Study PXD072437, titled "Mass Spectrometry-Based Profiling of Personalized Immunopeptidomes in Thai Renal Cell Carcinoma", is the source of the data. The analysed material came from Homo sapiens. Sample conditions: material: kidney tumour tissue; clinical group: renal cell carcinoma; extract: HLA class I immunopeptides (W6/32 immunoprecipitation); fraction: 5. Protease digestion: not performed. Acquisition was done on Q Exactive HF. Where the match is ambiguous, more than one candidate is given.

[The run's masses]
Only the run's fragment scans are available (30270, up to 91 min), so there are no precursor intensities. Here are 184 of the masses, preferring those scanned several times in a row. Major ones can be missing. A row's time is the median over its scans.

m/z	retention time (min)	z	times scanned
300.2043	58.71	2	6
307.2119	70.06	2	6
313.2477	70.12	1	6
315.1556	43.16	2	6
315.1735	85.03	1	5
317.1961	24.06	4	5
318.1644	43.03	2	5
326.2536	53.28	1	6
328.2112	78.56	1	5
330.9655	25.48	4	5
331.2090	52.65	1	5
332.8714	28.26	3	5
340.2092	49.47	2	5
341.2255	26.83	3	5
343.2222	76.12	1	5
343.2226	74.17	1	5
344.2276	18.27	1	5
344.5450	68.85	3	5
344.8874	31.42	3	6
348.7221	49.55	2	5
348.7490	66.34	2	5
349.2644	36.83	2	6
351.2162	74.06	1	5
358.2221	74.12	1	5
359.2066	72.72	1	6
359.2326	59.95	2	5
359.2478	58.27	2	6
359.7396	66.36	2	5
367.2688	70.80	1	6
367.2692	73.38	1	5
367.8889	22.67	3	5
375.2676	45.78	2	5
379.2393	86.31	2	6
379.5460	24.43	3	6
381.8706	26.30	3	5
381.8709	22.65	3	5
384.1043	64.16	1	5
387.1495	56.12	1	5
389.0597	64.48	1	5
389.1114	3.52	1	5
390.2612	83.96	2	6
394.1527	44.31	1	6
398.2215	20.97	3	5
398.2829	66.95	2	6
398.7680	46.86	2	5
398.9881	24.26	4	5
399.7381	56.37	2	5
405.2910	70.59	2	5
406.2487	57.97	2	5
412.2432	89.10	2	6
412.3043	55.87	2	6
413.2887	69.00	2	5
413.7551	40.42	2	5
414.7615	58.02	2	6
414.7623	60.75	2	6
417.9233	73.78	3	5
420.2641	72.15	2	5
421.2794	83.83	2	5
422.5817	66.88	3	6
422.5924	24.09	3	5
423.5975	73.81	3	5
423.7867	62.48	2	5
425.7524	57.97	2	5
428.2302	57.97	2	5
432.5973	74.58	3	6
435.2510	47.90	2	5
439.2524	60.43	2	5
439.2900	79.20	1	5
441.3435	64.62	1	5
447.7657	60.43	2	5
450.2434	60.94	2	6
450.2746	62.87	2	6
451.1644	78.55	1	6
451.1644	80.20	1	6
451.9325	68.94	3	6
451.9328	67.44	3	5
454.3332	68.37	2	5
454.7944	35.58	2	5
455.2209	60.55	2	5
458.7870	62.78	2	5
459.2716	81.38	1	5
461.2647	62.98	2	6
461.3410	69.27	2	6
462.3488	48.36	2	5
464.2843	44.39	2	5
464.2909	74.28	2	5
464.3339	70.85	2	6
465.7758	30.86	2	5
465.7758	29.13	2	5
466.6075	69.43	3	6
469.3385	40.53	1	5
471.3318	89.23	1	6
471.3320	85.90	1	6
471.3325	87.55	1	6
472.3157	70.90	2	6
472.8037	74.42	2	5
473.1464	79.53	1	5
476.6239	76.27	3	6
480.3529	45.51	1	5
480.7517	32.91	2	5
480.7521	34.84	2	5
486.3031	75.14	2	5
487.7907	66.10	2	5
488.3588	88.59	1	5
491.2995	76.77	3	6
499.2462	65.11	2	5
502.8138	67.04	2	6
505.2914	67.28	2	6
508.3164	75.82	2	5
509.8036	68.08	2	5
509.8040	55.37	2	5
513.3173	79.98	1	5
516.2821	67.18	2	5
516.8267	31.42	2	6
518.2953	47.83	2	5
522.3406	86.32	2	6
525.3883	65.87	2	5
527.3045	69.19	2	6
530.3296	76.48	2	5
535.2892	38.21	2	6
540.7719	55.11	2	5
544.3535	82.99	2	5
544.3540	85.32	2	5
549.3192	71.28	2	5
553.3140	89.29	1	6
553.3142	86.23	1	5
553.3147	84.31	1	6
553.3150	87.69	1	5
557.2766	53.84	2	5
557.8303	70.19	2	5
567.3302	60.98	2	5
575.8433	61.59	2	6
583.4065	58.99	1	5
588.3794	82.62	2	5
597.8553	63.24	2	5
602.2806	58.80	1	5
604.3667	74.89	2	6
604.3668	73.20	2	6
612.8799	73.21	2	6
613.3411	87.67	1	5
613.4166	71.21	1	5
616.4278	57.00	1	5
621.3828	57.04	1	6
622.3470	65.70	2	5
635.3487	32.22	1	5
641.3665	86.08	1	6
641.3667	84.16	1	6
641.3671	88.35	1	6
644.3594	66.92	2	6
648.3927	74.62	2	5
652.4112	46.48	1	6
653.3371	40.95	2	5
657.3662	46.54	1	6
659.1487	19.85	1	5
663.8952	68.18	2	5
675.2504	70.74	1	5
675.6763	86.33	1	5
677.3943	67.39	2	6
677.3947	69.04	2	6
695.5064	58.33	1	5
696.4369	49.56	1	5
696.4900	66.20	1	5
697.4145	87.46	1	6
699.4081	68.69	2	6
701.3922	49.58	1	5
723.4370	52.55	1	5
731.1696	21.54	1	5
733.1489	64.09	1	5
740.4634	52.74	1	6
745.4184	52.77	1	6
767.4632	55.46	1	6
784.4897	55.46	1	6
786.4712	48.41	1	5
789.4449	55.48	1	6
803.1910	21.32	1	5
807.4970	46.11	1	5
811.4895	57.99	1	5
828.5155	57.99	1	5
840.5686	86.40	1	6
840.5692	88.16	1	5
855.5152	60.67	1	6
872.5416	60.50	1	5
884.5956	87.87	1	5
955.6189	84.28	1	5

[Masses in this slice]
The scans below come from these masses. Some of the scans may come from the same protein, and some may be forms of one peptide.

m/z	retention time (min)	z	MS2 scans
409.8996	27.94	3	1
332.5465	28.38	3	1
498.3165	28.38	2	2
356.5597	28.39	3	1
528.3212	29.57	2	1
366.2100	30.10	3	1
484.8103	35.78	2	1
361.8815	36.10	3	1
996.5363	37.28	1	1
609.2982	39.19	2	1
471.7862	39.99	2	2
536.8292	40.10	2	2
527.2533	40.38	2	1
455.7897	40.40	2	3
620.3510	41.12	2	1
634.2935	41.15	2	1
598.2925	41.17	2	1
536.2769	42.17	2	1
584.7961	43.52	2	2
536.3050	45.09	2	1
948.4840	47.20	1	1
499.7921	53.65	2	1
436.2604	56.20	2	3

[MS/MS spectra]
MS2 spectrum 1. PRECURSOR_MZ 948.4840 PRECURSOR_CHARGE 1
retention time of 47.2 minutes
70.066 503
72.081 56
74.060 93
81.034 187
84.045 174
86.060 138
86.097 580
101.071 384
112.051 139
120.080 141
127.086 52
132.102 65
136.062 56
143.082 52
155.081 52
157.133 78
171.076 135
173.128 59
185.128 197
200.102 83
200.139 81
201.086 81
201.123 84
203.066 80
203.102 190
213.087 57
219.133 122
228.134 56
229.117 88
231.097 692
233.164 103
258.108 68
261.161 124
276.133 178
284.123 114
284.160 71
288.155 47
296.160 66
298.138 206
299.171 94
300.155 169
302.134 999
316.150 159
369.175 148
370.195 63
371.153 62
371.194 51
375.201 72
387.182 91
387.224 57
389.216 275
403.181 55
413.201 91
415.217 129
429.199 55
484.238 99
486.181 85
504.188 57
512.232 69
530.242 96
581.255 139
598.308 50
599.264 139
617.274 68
Peptide: TEALDSISL
Est. probability: 99%
Matched peaks:
| m/z | ion |
|---|---|
| 74.060 | a1 |
| 84.045 | immonium E-H2O |
| 86.097 | immonium L/I |
| 132.102 | y1 |
| 201.123 | y2-H2O |
| 203.102 | a2 |
| 219.133 | y2 |
| 231.097 | b2 |
| 288.155 | int SIS |
| 298.138 | int LDS-H2O |
| 300.155 | int ALD |
| 302.134 | b3 |
| 316.150 | int LDS |
| 387.224 | a4 |
| 403.181 | int DSIS |
| 415.217 | b4 |
| 429.199 | int EALD |
| 512.232 | b5-H2O |
| 530.242 | b5 |
| 599.264 | b6-H2O |
| 617.274 | b6 |

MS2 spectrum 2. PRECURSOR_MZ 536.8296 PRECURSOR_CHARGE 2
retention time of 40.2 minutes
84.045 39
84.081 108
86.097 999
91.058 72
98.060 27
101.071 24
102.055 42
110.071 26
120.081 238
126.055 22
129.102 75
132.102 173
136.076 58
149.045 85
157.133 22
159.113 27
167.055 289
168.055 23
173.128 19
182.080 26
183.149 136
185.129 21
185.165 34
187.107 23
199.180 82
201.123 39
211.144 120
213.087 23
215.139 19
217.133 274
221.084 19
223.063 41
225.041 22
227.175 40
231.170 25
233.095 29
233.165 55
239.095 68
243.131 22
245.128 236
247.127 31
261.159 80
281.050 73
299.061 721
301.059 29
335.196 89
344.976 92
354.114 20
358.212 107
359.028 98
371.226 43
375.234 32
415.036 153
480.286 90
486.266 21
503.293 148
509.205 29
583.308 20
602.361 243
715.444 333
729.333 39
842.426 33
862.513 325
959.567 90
Peptide: LPFLVQRTV
Est. probability: 99%
Matched peaks:
| m/z | ion |
|---|---|
| 84.045 | immonium Q-NH3 |
| 86.097 | immonium L/I |
| 101.071 | immonium Q |
| 120.081 | immonium F |
| 183.149 | a2 |
| 201.123 | y2-H2O |
| 211.144 | b2 |
| 217.133 | int PF-CO |
| 233.165 | int FL-CO |
| 245.128 | int PF |
| 261.159 | int FL |
| 358.212 | b3 |
| 375.234 | y3 |
| 480.286 | y8++ |
| 486.266 | y4-NH3 |
| 503.293 | y4 |
| 602.361 | y5 |
| 715.444 | y6 |
| 862.513 | y7 |
| 959.567 | y8 |

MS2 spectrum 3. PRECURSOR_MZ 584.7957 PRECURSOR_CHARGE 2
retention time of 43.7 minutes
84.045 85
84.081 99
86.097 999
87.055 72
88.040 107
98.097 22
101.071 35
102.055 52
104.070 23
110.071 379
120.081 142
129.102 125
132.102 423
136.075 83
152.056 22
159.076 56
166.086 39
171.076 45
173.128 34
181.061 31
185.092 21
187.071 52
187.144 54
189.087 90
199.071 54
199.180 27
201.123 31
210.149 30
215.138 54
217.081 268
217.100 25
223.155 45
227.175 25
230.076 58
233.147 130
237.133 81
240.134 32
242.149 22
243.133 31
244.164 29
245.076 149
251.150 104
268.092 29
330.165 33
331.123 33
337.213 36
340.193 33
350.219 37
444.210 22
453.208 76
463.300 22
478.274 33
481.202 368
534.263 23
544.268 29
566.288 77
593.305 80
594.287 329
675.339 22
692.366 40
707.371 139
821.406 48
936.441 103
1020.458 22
Peptide: DEVHLLNDTL
Est. probability: 99%
Matched peaks:
| m/z | ion |
|---|---|
| 84.045 | immonium E-H2O |
| 86.097 | immonium L/I |
| 87.055 | immonium N |
| 88.040 | a1 |
| 102.055 | immonium E |
| 110.071 | immonium H |
| 132.102 | y1 |
| 199.180 | int LL-CO |
| 215.138 | y2-H2O |
| 217.081 | a2 |
| 223.155 | int HL-CO |
| 227.175 | int LL |
| 230.076 | int ND |
| 233.147 | y2 |
| 237.133 | int VH |
| 245.076 | b2 |
| 251.150 | int HL |
| 330.165 | y3-H2O |
| 331.123 | int NDT |
| 350.219 | int VHL |
| 444.210 | y4-H2O |
| 453.208 | a4 |
| 463.300 | int VHLL |
| 478.274 | int HLLN |
| 481.202 | b4 |
| 566.288 | a5 |
| 594.287 | b5 |
| 707.371 | b6 |
| 821.406 | b7 |
| 936.441 | b8 |
| 1020.458 | b9-NH3 |

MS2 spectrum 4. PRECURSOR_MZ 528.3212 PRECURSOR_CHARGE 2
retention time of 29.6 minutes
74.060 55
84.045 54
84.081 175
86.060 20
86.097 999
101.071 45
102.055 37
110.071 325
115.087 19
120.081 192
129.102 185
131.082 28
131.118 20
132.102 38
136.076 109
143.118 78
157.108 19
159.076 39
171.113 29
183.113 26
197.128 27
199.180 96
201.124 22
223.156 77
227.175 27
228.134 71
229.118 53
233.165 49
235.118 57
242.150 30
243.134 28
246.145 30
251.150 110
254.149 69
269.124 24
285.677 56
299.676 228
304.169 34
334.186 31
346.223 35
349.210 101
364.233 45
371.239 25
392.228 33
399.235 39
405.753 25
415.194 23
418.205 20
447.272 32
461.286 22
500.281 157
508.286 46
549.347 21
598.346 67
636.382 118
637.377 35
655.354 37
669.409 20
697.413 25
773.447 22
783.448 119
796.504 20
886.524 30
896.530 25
Peptide: HLLPHVLQV
Est. probability: 99%
Matched peaks:
| m/z | ion |
|---|---|
| 84.045 | immonium Q-NH3 |
| 86.097 | immonium L/I |
| 101.071 | immonium Q |
| 110.071 | immonium H |
| 199.180 | int LL-CO |
| 223.156 | a2 |
| 227.175 | int LL |
| 228.134 | y2-H2O |
| 229.118 | y2-NH3 |
| 235.118 | int PH |
| 242.150 | int LQ |
| 246.145 | y2 |
| 251.150 | b2 |
| 299.676 | b5++ |
| 334.186 | int PHV |
| 346.223 | b3-H2O |
| 349.210 | b6++ |
| 364.233 | b3 |
| 405.753 | b7++ |
| 447.272 | int LPHV |
| 461.286 | b4 |
| 598.346 | b5 |
| 697.413 | b6 |

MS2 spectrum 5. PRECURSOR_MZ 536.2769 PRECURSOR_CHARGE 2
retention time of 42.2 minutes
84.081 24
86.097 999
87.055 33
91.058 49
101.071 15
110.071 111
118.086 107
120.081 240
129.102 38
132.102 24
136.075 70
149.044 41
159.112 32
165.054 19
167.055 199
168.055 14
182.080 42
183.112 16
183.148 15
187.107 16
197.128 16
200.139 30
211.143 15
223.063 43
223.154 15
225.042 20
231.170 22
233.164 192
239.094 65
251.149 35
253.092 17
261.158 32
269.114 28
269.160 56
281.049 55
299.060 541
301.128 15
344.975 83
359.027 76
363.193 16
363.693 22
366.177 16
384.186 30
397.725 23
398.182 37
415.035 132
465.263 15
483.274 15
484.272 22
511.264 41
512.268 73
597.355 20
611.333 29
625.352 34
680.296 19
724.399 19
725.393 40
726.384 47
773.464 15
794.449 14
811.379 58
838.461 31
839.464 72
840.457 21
Peptide: FIADQLDHL
Est. probability: 85%
Matched peaks:
| m/z | ion |
|---|---|
| 86.097 | immonium L/I |
| 101.071 | immonium Q |
| 110.071 | immonium H |
| 120.081 | immonium F |
| 132.102 | y1 |
| 233.164 | a2 |
| 251.149 | y2-H2O |
| 253.092 | int DH |
| 261.158 | b2 |
| 269.160 | y2 |
| 366.177 | y3-H2O |
| 384.186 | y3 |

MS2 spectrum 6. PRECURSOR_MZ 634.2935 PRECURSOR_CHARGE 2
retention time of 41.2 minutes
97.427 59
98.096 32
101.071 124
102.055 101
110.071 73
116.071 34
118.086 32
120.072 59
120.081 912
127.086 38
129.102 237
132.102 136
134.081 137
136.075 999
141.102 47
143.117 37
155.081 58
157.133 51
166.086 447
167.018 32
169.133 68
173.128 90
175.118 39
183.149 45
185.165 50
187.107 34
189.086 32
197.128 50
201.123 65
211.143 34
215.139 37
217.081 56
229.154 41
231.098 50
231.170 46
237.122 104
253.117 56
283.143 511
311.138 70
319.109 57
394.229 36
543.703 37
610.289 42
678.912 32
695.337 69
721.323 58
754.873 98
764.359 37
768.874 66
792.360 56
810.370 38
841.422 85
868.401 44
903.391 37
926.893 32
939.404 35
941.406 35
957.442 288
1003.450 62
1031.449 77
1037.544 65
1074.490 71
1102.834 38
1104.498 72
Peptide: YFFDRSSQAF
Est. probability: 99%
Matched peaks:
| m/z | ion |
|---|---|
| 101.071 | immonium Q |
| 120.081 | immonium F |
| 136.075 | immonium Y |
| 166.086 | y1 |
| 237.122 | y2 |
| 283.143 | a2 |
| 311.138 | b2 |
| 695.337 | y6 |
| 792.360 | y7-H2O |
| 810.370 | y7 |
| 903.391 | b7 |
| 957.442 | y8 |
| 1003.450 | a8 |
| 1031.449 | b8 |
| 1104.498 | y9 |

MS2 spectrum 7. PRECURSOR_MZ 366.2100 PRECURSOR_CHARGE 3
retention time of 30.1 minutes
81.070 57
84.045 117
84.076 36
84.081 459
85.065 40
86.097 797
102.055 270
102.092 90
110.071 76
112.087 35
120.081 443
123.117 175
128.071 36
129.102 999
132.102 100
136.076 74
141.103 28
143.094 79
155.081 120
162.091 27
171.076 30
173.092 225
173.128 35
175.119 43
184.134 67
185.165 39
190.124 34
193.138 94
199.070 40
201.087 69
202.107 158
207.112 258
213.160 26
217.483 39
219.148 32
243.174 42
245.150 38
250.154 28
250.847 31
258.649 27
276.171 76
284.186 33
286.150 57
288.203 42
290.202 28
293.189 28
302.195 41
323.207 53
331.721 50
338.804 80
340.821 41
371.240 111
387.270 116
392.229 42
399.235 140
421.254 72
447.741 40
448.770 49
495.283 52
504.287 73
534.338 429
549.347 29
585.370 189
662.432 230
Peptide: AESFKFVRL
Est. probability: 98%
Matched peaks:
| m/z | ion |
|---|---|
| 84.045 | immonium E-H2O |
| 84.081 | immonium K-NH3 |
| 86.097 | immonium L/I |
| 102.055 | immonium E |
| 112.087 | immonium R-NH3 |
| 120.081 | immonium F |
| 132.102 | y1 |
| 173.092 | a2 |
| 201.087 | b2 |
| 288.203 | y2 |
| 323.207 | y5-NH3++ |
| 331.721 | y5++ |
| 387.270 | y3 |
| 448.770 | y7++ |
| 504.287 | y8-H2O++ |
| 534.338 | y4 |
| 662.432 | y5 |

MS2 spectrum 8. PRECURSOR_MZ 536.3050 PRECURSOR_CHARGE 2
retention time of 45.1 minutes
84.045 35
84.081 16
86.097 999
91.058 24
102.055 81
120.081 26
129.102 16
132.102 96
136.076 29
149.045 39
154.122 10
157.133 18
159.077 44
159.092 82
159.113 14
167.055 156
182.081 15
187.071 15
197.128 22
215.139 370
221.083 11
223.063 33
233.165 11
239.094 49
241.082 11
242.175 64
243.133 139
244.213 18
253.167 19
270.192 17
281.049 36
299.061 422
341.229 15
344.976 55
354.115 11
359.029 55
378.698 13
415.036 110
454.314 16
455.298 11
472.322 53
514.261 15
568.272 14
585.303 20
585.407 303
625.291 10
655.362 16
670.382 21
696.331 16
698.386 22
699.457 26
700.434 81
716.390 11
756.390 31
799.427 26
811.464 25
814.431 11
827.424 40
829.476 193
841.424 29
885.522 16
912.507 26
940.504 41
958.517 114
Peptide: LEEDIRAIL
Est. probability: 98%
Matched peaks:
| m/z | ion |
|---|---|
| 84.045 | immonium E-H2O |
| 86.097 | immonium L/I |
| 102.055 | immonium E |
| 132.102 | y1 |
| 215.139 | a2 |
| 243.133 | b2 |
| 270.192 | int IR |
| 341.229 | int IRA |
| 378.698 | b6++ |
| 454.314 | y4-H2O |
| 455.298 | y4-NH3 |
| 472.322 | y4 |
| 514.261 | int EDIR |
| 585.407 | y5 |
| 700.434 | y6 |
| 756.390 | b6 |
| 799.427 | a7 |
| 811.464 | y7-H2O |
| 827.424 | b7 |
| 829.476 | y7 |
| 912.507 | a8 |
| 940.504 | b8 |
| 958.517 | y8 |

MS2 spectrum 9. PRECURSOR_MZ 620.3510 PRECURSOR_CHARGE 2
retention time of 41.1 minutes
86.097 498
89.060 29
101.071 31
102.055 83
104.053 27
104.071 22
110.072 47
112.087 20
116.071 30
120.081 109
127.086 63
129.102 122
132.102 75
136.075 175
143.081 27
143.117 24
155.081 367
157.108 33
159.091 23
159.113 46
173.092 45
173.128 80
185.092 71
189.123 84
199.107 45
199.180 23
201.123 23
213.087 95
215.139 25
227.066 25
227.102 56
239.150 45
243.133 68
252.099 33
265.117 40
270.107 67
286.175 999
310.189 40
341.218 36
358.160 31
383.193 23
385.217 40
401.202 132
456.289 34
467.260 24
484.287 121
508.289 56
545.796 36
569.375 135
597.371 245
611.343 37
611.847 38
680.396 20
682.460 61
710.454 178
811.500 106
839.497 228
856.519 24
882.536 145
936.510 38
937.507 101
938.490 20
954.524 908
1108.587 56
Peptide: REVVILEDPGL
Est. probability: 98%
Matched peaks:
| m/z | ion |
|---|---|
| 86.097 | immonium L/I |
| 102.055 | immonium E |
| 112.087 | immonium R-NH3 |
| 127.086 | int PG-CO |
| 132.102 | y1 |
| 155.081 | int PG |
| 185.092 | int DP-CO |
| 189.123 | y2 |
| 213.087 | int DP |
| 215.139 | int LE-CO |
| 243.133 | int LE |
| 270.107 | int DPG |
| 286.175 | y3 |
| 358.160 | int LED |
| 383.193 | y4-H2O |
| 385.217 | b3 |
| 401.202 | y4 |
| 456.289 | a4 |
| 467.260 | b4-NH3 |
| 484.287 | b4 |
| 545.796 | b10-H2O++ |
| 569.375 | a5 |
| 597.371 | b5 |
| 611.343 | precursor-H2O++ |
| 611.847 | precursor-H2O++ isotope |
| 682.460 | a6 |
| 710.454 | b6 |
| 811.500 | a7 |
| 839.497 | b7 |
| 936.510 | b8-H2O |
| 954.524 | b8 |

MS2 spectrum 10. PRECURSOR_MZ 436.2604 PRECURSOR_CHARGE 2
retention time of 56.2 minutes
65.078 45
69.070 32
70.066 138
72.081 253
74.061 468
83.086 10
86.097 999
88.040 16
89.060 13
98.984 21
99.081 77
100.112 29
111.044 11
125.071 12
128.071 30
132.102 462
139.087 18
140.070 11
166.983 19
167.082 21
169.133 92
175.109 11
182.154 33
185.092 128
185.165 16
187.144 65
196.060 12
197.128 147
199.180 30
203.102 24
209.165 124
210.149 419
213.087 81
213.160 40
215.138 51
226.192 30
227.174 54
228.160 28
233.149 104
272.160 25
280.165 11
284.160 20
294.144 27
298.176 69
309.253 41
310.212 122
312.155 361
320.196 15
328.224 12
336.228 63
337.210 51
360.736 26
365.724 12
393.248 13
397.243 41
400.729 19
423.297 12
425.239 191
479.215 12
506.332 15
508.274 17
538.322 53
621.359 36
Peptide: DPVILTTI
Est. probability: 90%
Matched peaks:
| m/z | ion |
|---|---|
| 70.066 | immonium P |
| 72.081 | immonium V |
| 74.061 | immonium T |
| 86.097 | immonium L/I |
| 88.040 | a1 |
| 132.102 | y1 |
| 169.133 | int PV-CO |
| 175.109 | int TT-CO |
| 185.092 | a2 |
| 185.165 | int VI-CO |
| 197.128 | int PV |
| 199.180 | int IL-CO |
| 203.102 | int TT |
| 213.087 | b2 |
| 213.160 | int VI |
| 215.138 | y2-H2O |
| 227.174 | int IL |
| 233.149 | y2 |
| 284.160 | a3 |
| 294.144 | b3-H2O |
| 310.212 | int PVI |
| 312.155 | b3 |
| 328.224 | int ILT |
| 397.243 | a4 |
| 423.297 | int PVIL |
| 425.239 | b4 |
| 538.322 | b5 |
| 621.359 | b6-H2O |

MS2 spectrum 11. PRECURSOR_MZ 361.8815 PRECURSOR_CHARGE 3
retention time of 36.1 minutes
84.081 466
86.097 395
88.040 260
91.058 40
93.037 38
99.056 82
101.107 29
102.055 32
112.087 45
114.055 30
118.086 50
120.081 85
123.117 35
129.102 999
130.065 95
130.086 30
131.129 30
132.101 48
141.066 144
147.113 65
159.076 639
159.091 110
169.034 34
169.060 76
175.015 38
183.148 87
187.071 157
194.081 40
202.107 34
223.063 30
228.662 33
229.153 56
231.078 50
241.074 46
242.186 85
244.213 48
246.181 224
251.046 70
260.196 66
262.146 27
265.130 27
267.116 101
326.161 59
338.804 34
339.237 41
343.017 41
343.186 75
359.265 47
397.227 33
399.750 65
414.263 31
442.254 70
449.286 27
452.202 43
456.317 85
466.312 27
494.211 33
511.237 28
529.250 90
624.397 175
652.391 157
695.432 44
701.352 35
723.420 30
Peptide: DAWRVPLKV
Est. probability: 99%
Matched peaks:
| m/z | ion |
|---|---|
| 84.081 | immonium K-NH3 |
| 86.097 | immonium L/I |
| 88.040 | a1 |
| 101.107 | immonium K |
| 112.087 | immonium R-NH3 |
| 118.086 | y1 |
| 159.076 | a2 |
| 159.091 | immonium W |
| 169.060 | b2-H2O |
| 187.071 | b2 |
| 228.662 | y4++ |
| 229.153 | y2-NH3 |
| 246.181 | y2 |
| 265.130 | b4++ |
| 339.237 | int PLK |
| 359.265 | y3 |
| 442.254 | int WRV |
| 449.286 | y7++ |
| 456.317 | y4 |
| 466.312 | int RVPL |
| 511.237 | b4-H2O |
| 529.250 | b4 |

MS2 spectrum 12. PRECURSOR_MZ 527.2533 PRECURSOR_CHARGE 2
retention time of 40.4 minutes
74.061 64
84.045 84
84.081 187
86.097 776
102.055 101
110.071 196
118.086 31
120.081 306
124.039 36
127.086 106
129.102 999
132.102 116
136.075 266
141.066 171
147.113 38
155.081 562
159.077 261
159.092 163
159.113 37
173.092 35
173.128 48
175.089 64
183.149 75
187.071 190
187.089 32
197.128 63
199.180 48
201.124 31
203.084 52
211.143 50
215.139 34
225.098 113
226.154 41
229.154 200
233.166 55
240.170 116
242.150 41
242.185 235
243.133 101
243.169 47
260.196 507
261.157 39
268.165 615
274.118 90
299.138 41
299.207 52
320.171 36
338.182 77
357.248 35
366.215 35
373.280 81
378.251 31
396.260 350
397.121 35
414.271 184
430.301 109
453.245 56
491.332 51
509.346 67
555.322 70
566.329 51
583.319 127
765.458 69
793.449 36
Peptide: GEDWLSHPL
Est. probability: 99%
Matched peaks:
| m/z | ion |
|---|---|
| 84.045 | immonium E-H2O |
| 86.097 | immonium L/I |
| 102.055 | immonium E |
| 110.071 | immonium H |
| 132.102 | y1 |
| 159.077 | a2 |
| 159.092 | immonium W |
| 187.071 | b2 |
| 211.143 | y2-H2O |
| 229.154 | y2 |
| 320.171 | int LSH-H2O |
| 338.182 | int LSH |
| 366.215 | y3 |
| 453.245 | y4 |
| 566.329 | y5 |

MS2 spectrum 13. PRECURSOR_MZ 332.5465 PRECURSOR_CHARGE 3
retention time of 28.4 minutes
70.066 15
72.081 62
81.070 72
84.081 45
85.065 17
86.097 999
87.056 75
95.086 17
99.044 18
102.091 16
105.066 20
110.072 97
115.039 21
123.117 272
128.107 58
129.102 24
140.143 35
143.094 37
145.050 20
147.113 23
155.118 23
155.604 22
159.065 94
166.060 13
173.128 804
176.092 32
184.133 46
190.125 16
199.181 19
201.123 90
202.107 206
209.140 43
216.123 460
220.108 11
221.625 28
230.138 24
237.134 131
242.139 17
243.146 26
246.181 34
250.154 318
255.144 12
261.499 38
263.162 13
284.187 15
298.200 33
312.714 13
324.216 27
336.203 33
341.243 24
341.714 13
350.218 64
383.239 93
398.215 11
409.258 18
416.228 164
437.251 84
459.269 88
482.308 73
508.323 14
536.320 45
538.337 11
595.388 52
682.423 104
Peptide: SILSIVHVK
Est. probability: 99%
Matched peaks:
| m/z | ion |
|---|---|
| 72.081 | immonium V |
| 84.081 | immonium K-NH3 |
| 86.097 | immonium L/I |
| 110.072 | immonium H |
| 129.102 | y1-H2O |
| 147.113 | y1 |
| 173.128 | a2 |
| 201.123 | b2 |
| 209.140 | int VH-CO |
| 237.134 | int VH |
| 246.181 | y2 |
| 298.200 | y5++ |
| 336.203 | int VHV |
| 341.714 | y6++ |
| 350.218 | int IVH |
| 383.239 | y3 |
| 437.251 | int SIVH |
| 482.308 | y4 |
| 595.388 | y5 |
| 682.423 | y6 |

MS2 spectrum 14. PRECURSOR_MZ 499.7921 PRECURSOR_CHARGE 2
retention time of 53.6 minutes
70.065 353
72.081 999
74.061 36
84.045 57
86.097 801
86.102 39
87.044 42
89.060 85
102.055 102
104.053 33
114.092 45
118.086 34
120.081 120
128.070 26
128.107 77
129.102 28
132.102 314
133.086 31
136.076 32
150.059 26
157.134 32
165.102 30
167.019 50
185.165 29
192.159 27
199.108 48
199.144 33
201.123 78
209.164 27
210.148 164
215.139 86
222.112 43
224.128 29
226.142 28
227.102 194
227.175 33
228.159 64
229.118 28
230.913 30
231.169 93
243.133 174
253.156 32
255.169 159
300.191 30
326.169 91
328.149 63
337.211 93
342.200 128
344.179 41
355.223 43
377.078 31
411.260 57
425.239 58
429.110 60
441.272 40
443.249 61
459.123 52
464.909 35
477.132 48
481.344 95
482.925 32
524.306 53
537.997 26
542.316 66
Peptide: LEVVTPEVL
Est. probability: 90%
Matched peaks:
| m/z | ion |
|---|---|
| 70.065 | immonium P |
| 72.081 | immonium V |
| 74.061 | immonium T |
| 84.045 | immonium E-H2O |
| 86.097 | immonium L/I |
| 102.055 | immonium E |
| 114.092 | y1-H2O |
| 132.102 | y1 |
| 199.108 | int TP |
| 199.144 | int VV |
| 201.123 | int VT |
| 215.139 | a2 |
| 227.102 | int PE |
| 229.118 | int EV |
| 231.169 | y2 |
| 243.133 | b2 |
| 300.191 | int VVT |
| 326.169 | int PEV |
| 328.149 | int TPE |
| 342.200 | b3 |
| 441.272 | b4 |
| 524.306 | b5-H2O |
| 542.316 | b5 |

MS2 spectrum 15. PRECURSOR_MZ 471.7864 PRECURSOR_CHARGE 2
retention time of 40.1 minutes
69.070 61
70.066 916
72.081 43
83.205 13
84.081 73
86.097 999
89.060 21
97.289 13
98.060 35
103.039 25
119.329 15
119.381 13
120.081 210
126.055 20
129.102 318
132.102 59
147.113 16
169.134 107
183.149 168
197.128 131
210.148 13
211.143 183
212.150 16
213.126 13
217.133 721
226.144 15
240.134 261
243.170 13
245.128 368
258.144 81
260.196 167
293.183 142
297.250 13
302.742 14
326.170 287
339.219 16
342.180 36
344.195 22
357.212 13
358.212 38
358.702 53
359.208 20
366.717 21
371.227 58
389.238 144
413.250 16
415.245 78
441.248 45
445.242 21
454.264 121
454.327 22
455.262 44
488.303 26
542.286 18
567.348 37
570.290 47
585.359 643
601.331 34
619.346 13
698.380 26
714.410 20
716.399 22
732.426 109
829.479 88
Peptide: IPFPVEKI
Est. probability: 99%
Matched peaks:
| m/z | ion |
|---|---|
| 70.066 | immonium P |
| 72.081 | immonium V |
| 84.081 | immonium K-NH3 |
| 86.097 | immonium L/I |
| 120.081 | immonium F |
| 132.102 | y1 |
| 169.134 | int PV-CO |
| 183.149 | a2 |
| 197.128 | int PV |
| 211.143 | b2 |
| 217.133 | int PF-CO |
| 240.134 | int EK-H2O |
| 243.170 | y2-NH3 |
| 245.128 | int PF |
| 258.144 | int EK |
| 260.196 | y2 |
| 293.183 | y5++ |
| 326.170 | int PVE |
| 342.180 | int PFP |
| 344.195 | int FPV |
| 357.212 | int VEK |
| 358.212 | b3 |
| 366.717 | y6++ |
| 371.227 | y3-H2O |
| 389.238 | y3 |
| 415.245 | y7++ |
| 441.248 | int PFPV |
| 454.264 | int PVEK |
| 455.262 | b4 |
| 488.303 | y4 |
| 567.348 | y5-H2O |
| 570.290 | int PFPVE |
| 585.359 | y5 |
| 714.410 | y6-H2O |
| 732.426 | y6 |
| 829.479 | y7 |

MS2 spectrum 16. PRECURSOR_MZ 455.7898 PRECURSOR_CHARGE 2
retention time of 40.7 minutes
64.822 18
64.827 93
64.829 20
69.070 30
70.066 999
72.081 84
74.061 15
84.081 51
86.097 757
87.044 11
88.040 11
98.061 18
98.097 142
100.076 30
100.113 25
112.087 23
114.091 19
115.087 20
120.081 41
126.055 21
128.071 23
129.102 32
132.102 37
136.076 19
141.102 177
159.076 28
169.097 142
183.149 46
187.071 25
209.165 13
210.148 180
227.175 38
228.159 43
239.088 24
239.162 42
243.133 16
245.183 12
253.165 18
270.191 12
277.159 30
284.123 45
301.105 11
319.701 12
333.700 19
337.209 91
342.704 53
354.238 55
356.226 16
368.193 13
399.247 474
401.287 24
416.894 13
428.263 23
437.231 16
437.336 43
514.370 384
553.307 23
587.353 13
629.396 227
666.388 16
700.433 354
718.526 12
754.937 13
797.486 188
Peptide: IPADLRII
Est. probability: 98%
Matched peaks:
| m/z | ion |
|---|---|
| 70.066 | immonium P |
| 86.097 | immonium L/I |
| 88.040 | immonium D |
| 112.087 | immonium R-NH3 |
| 114.091 | y1-H2O |
| 132.102 | y1 |
| 141.102 | int PA-CO |
| 159.076 | int AD-CO |
| 169.097 | int PA |
| 183.149 | a2 |
| 187.071 | int AD |
| 227.175 | y2-H2O |
| 245.183 | y2 |
| 270.191 | int LR |
| 284.123 | int PAD |
| 333.700 | b6++ |
| 399.247 | y7++ |
| 401.287 | y3 |
| 514.370 | y4 |
| 553.307 | int PADLR |
| 629.396 | y5 |
| 666.388 | b6 |
| 700.433 | y6 |
| 797.486 | y7 |

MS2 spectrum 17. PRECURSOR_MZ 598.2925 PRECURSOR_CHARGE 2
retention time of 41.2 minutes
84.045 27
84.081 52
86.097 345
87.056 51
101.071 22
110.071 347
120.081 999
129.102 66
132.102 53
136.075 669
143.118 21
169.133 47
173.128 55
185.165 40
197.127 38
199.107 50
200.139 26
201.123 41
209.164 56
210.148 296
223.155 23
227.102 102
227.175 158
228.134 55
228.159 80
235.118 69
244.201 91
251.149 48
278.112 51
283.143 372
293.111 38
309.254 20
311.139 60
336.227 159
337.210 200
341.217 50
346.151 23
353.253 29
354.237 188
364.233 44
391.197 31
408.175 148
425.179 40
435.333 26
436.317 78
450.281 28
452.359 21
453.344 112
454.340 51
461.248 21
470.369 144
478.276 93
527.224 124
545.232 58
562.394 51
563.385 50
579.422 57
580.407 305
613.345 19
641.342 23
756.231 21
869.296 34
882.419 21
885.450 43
Peptide: FYNLIHPEY
Est. probability: 95%
Matched peaks:
| m/z | ion |
|---|---|
| 84.045 | immonium E-H2O |
| 86.097 | immonium L/I |
| 87.056 | immonium N |
| 110.071 | immonium H |
| 120.081 | immonium F |
| 136.075 | immonium Y |
| 199.107 | int PE-CO |
| 200.139 | int NL-CO |
| 223.155 | int IH-CO |
| 227.102 | int PE |
| 227.175 | int LI |
| 228.134 | int NL |
| 235.118 | int HP |
| 251.149 | int IH |
| 278.112 | int YN |
| 283.143 | a2 |
| 293.111 | y2-H2O |
| 311.139 | b2 |
| 341.217 | int NLI |
| 364.233 | int LIH |
| 391.197 | int YNL |
| 408.175 | y3 |
| 425.179 | b3 |
| 478.276 | int NLIH |
| 527.224 | y4-H2O |
| 545.232 | y4 |
| 885.450 | b7 |

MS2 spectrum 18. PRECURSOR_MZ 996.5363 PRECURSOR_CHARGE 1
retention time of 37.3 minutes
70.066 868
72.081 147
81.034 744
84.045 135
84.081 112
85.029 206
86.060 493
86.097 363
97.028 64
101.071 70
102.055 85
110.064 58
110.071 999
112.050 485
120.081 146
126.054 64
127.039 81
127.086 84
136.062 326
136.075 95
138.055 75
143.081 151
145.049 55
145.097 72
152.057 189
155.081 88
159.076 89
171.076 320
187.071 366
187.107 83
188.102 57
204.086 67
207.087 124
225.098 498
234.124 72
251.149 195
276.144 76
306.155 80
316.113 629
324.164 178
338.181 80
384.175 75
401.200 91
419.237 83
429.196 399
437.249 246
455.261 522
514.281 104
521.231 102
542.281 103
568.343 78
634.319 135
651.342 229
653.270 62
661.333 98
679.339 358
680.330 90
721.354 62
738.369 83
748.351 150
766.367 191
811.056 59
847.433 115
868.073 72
Peptide: GEELLHSVL
Est. probability: 99%
Matched peaks:
| m/z | ion |
|---|---|
| 72.081 | immonium V |
| 84.045 | immonium E-H2O |
| 86.097 | immonium L/I |
| 102.055 | immonium E |
| 110.071 | immonium H |
| 159.076 | a2 |
| 187.071 | b2 |
| 306.155 | int HSV-H2O |
| 316.113 | b3 |
| 324.164 | int HSV |
| 338.181 | int LHS |
| 401.200 | a4 |
| 429.196 | b4 |
| 437.249 | y4-H2O |
| 455.261 | y4 |
| 542.281 | b5 |
| 568.343 | y5 |
| 651.342 | a6 |
| 661.333 | b6-H2O |
| 679.339 | b6 |
| 766.367 | b7 |
| 847.433 | b8-H2O |

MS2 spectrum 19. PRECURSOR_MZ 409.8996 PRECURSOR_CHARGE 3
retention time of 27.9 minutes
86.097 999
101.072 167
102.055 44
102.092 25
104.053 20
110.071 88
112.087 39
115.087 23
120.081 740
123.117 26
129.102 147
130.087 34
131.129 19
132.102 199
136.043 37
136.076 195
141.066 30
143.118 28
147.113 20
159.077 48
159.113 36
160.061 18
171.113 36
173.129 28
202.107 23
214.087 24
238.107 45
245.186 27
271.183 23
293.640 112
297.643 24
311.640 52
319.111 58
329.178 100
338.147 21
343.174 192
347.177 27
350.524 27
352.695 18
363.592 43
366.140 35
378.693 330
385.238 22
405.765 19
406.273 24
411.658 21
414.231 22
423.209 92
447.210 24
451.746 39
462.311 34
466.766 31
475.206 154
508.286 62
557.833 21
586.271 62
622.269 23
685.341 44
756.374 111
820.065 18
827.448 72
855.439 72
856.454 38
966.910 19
Peptide: REHYVAVQLL
Est. probability: 99%
Matched peaks:
| m/z | ion |
|---|---|
| 86.097 | immonium L/I |
| 101.072 | immonium Q |
| 102.055 | immonium E |
| 110.071 | immonium H |
| 112.087 | immonium R-NH3 |
| 132.102 | y1 |
| 136.076 | immonium Y |
| 143.118 | int VA-CO |
| 171.113 | int VA |
| 245.186 | y2 |
| 293.640 | b4++ |
| 343.174 | b5++ |
| 378.693 | b6++ |
| 423.209 | b3 |
| 586.271 | b4 |
| 685.341 | b5 |
| 756.374 | b6 |
| 827.448 | a7 |
| 855.439 | b7 |

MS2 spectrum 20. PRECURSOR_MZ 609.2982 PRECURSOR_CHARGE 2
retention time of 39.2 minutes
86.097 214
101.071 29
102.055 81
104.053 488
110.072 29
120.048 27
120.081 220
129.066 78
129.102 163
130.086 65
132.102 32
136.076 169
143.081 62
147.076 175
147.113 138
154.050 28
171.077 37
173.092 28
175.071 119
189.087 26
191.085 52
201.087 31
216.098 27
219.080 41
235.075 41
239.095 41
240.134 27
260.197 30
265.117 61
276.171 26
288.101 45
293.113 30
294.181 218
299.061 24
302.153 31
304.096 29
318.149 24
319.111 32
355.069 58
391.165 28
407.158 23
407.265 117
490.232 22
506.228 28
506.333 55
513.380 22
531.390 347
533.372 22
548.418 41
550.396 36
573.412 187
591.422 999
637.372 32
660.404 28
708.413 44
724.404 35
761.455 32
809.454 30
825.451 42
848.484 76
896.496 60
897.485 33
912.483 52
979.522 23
Peptide: SSM(+15.99)STAMVIFK
Est. probability: 80%
Other possibilities: SSMSTAM(+15.99)VIFK (confidence 20%)
Matched peaks (best match):
| m/z | ion |
|---|---|
| 86.097 | immonium L/I |
| 104.053 | immonium M |
| 120.081 | immonium F |
| 129.102 | y1-H2O |
| 130.086 | y1-NH3 |
| 147.076 | a2 |
| 147.113 | y1 |
| 175.071 | b2 |
| 276.171 | y2-H2O |
| 294.181 | y2 |
| 302.153 | int AMV |
| 304.096 | b3-H2O |
| 391.165 | int STAM |
| 407.158 | int M(+15.99)STA |
| 407.265 | y3 |
| 506.333 | y4 |
| 637.372 | y5 |
| 708.413 | y6 |
| 809.454 | y7 |
| 896.496 | y8 |
| 979.522 | y9-CH4SO |

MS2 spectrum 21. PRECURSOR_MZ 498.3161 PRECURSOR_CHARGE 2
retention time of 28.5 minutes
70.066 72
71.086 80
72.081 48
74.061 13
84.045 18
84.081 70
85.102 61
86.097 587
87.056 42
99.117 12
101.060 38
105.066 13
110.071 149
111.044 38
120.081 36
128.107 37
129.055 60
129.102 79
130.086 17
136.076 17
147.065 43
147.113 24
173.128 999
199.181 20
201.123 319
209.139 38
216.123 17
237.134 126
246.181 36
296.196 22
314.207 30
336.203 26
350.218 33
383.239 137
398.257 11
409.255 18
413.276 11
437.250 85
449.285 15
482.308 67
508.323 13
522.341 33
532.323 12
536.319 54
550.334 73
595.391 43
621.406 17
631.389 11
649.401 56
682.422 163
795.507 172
Same neutral mass as scan 13, at another charge and at about the same time. Recurring here: scan 13's b2, y1, y2, y3, y4, y5 and y6.
Peptide: SILSIVHVK
Est. probability: 99%
Matched peaks:
| m/z | ion |
|---|---|
| 72.081 | immonium V |
| 84.081 | immonium K-NH3 |
| 86.097 | immonium L/I |
| 110.071 | immonium H |
| 129.102 | y1-H2O |
| 130.086 | y1-NH3 |
| 147.113 | y1 |
| 173.128 | a2 |
| 201.123 | b2 |
| 209.139 | int VH-CO |
| 237.134 | int VH |
| 246.181 | y2 |
| 296.196 | b3-H2O |
| 314.207 | b3 |
| 336.203 | int VHV |
| 350.218 | int IVH |
| 383.239 | y3 |
| 398.257 | y7++ |
| 413.276 | int LSIV |
| 437.250 | int SIVH |
| 449.285 | int IVHV |
| 482.308 | y4 |
| 595.391 | y5 |
| 682.422 | y6 |
| 795.507 | y7 |

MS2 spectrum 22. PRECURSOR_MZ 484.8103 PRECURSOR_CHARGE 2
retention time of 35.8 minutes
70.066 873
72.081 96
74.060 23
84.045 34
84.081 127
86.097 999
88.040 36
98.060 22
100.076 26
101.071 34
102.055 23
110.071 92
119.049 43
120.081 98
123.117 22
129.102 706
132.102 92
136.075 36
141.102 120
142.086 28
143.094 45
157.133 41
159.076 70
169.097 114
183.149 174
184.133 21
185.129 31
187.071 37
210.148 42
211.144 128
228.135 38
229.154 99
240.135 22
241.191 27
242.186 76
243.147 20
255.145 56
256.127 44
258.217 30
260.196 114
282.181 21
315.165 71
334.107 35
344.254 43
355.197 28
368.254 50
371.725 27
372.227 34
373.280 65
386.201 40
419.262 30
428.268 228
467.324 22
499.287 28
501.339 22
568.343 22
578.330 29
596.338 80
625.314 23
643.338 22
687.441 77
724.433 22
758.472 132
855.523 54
Peptide: LPASVQLKI
Est. probability: 99%
Matched peaks:
| m/z | ion |
|---|---|
| 70.066 | immonium P |
| 72.081 | immonium V |
| 84.045 | immonium Q-NH3 |
| 84.081 | immonium K-NH3 |
| 86.097 | immonium L/I |
| 101.071 | immonium Q |
| 132.102 | y1 |
| 141.102 | int PA-CO |
| 159.076 | int AS |
| 169.097 | int PA |
| 183.149 | a2 |
| 211.144 | b2 |
| 228.135 | int VQ |
| 242.186 | y2-H2O |
| 256.127 | int PAS |
| 260.196 | y2 |
| 282.181 | b3 |
| 315.165 | int SVQ |
| 355.197 | int PASV |
| 373.280 | y3 |
| 386.201 | int ASVQ |
| 419.262 | b8++ |
| 428.268 | y8++ |
| 501.339 | y4 |
| 568.343 | a6 |
| 578.330 | b6-H2O |
| 596.338 | b6 |
| 687.441 | y6 |
| 758.472 | y7 |
| 855.523 | y8 |

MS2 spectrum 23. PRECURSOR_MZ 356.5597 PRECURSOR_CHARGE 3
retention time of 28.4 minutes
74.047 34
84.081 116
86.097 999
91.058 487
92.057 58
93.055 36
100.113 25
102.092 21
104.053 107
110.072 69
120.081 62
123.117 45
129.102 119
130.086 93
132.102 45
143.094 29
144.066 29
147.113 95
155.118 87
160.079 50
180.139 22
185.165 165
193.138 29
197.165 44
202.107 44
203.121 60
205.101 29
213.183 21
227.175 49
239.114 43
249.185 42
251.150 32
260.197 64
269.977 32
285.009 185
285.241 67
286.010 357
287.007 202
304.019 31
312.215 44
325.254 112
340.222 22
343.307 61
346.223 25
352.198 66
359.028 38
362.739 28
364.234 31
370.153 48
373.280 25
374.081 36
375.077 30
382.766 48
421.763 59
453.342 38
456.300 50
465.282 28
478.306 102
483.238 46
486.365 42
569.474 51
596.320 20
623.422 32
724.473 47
Peptide: LVMTHLILK
Est. probability: 99%
Matched peaks:
| m/z | ion |
|---|---|
| 84.081 | immonium K-NH3 |
| 86.097 | immonium L/I |
| 104.053 | immonium M |
| 110.072 | immonium H |
| 129.102 | y1-H2O |
| 130.086 | y1-NH3 |
| 147.113 | y1 |
| 185.165 | a2 |
| 260.197 | y2 |
| 312.215 | y5++ |
| 352.198 | int THL |
| 362.739 | y6++ |
| 364.234 | int HLI |
| 370.153 | int MTH |
| 373.280 | y3 |
| 465.282 | int THLI |
| 483.238 | int MTHL |
| 486.365 | y4 |
| 623.422 | y5 |
| 724.473 | y6 |

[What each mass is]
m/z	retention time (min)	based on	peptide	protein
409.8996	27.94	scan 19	REHYVAVQLL	AKAP9
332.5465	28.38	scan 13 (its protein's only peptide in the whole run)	SILSIVHVK	SPAG9 (rests on one peptide)
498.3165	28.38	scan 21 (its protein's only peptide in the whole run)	SILSIVHVK	SPAG9 (rests on one peptide)
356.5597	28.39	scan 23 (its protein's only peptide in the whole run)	LVMTHLILK	NCAPD2 (rests on one peptide)
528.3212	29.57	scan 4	HLLPHVLQV	WDR81
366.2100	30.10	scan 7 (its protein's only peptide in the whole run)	AESFKFVRL	EIF2B1 (rests on one peptide)
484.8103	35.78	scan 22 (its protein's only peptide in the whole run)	LPASVQLKI	ADH6 (rests on one peptide)
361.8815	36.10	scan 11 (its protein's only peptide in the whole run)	DAWRVPLKV	PAXIP1 (rests on one peptide)
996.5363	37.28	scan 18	GEELLHSVL	CMTR1
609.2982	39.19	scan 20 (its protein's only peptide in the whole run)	SSM(+15.99)STAMVIFK (site uncertain)	CUBN (rests on one peptide)
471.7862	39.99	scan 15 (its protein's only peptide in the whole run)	IPFPVEKI	NFE2L2 (rests on one peptide)
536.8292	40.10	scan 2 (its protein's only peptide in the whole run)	LPFLVQRTV	ACVRL1 (or a close relative) (rests on one peptide)
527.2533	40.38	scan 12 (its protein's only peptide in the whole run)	GEDWLSHPL	MCMBP (rests on one peptide)
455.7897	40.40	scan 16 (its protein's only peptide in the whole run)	IPADLRII	ATP1A1 (rests on one peptide)
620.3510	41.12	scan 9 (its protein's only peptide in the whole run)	REVVILEDPGL	TNS2 (rests on one peptide)
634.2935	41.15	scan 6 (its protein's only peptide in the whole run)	YFFDRSSQAF	KCNV1 (rests on one peptide)
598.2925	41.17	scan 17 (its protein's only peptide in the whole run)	FYNLIHPEY	PIEZO2 (rests on one peptide)
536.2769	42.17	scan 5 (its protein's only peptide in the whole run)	FIADQLDHL	MRPL57 (rests on one peptide)
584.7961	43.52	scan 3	DEVHLLNDTL	AKAP9
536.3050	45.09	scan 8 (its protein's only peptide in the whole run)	LEEDIRAIL	SPATA2 (rests on one peptide)
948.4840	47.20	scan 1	TEALDSISL	WDR81
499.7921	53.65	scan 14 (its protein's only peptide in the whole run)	LEVVTPEVL	DCAF10 (rests on one peptide)
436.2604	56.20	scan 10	DPVILTTI	USP24

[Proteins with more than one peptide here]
- Scans 1 and 4: 2 peptides of WD repeat-containing protein 81 (WDR81, Q562E7). These scans cover residues 663-671 and 1003-1011 of its 1941 residues.
- Scans 3 and 19: 2 peptides of A-kinase anchor protein 9 (AKAP9, Q99996). These scans cover residues 2855-2864 and 3201-3210 of its 3907 residues.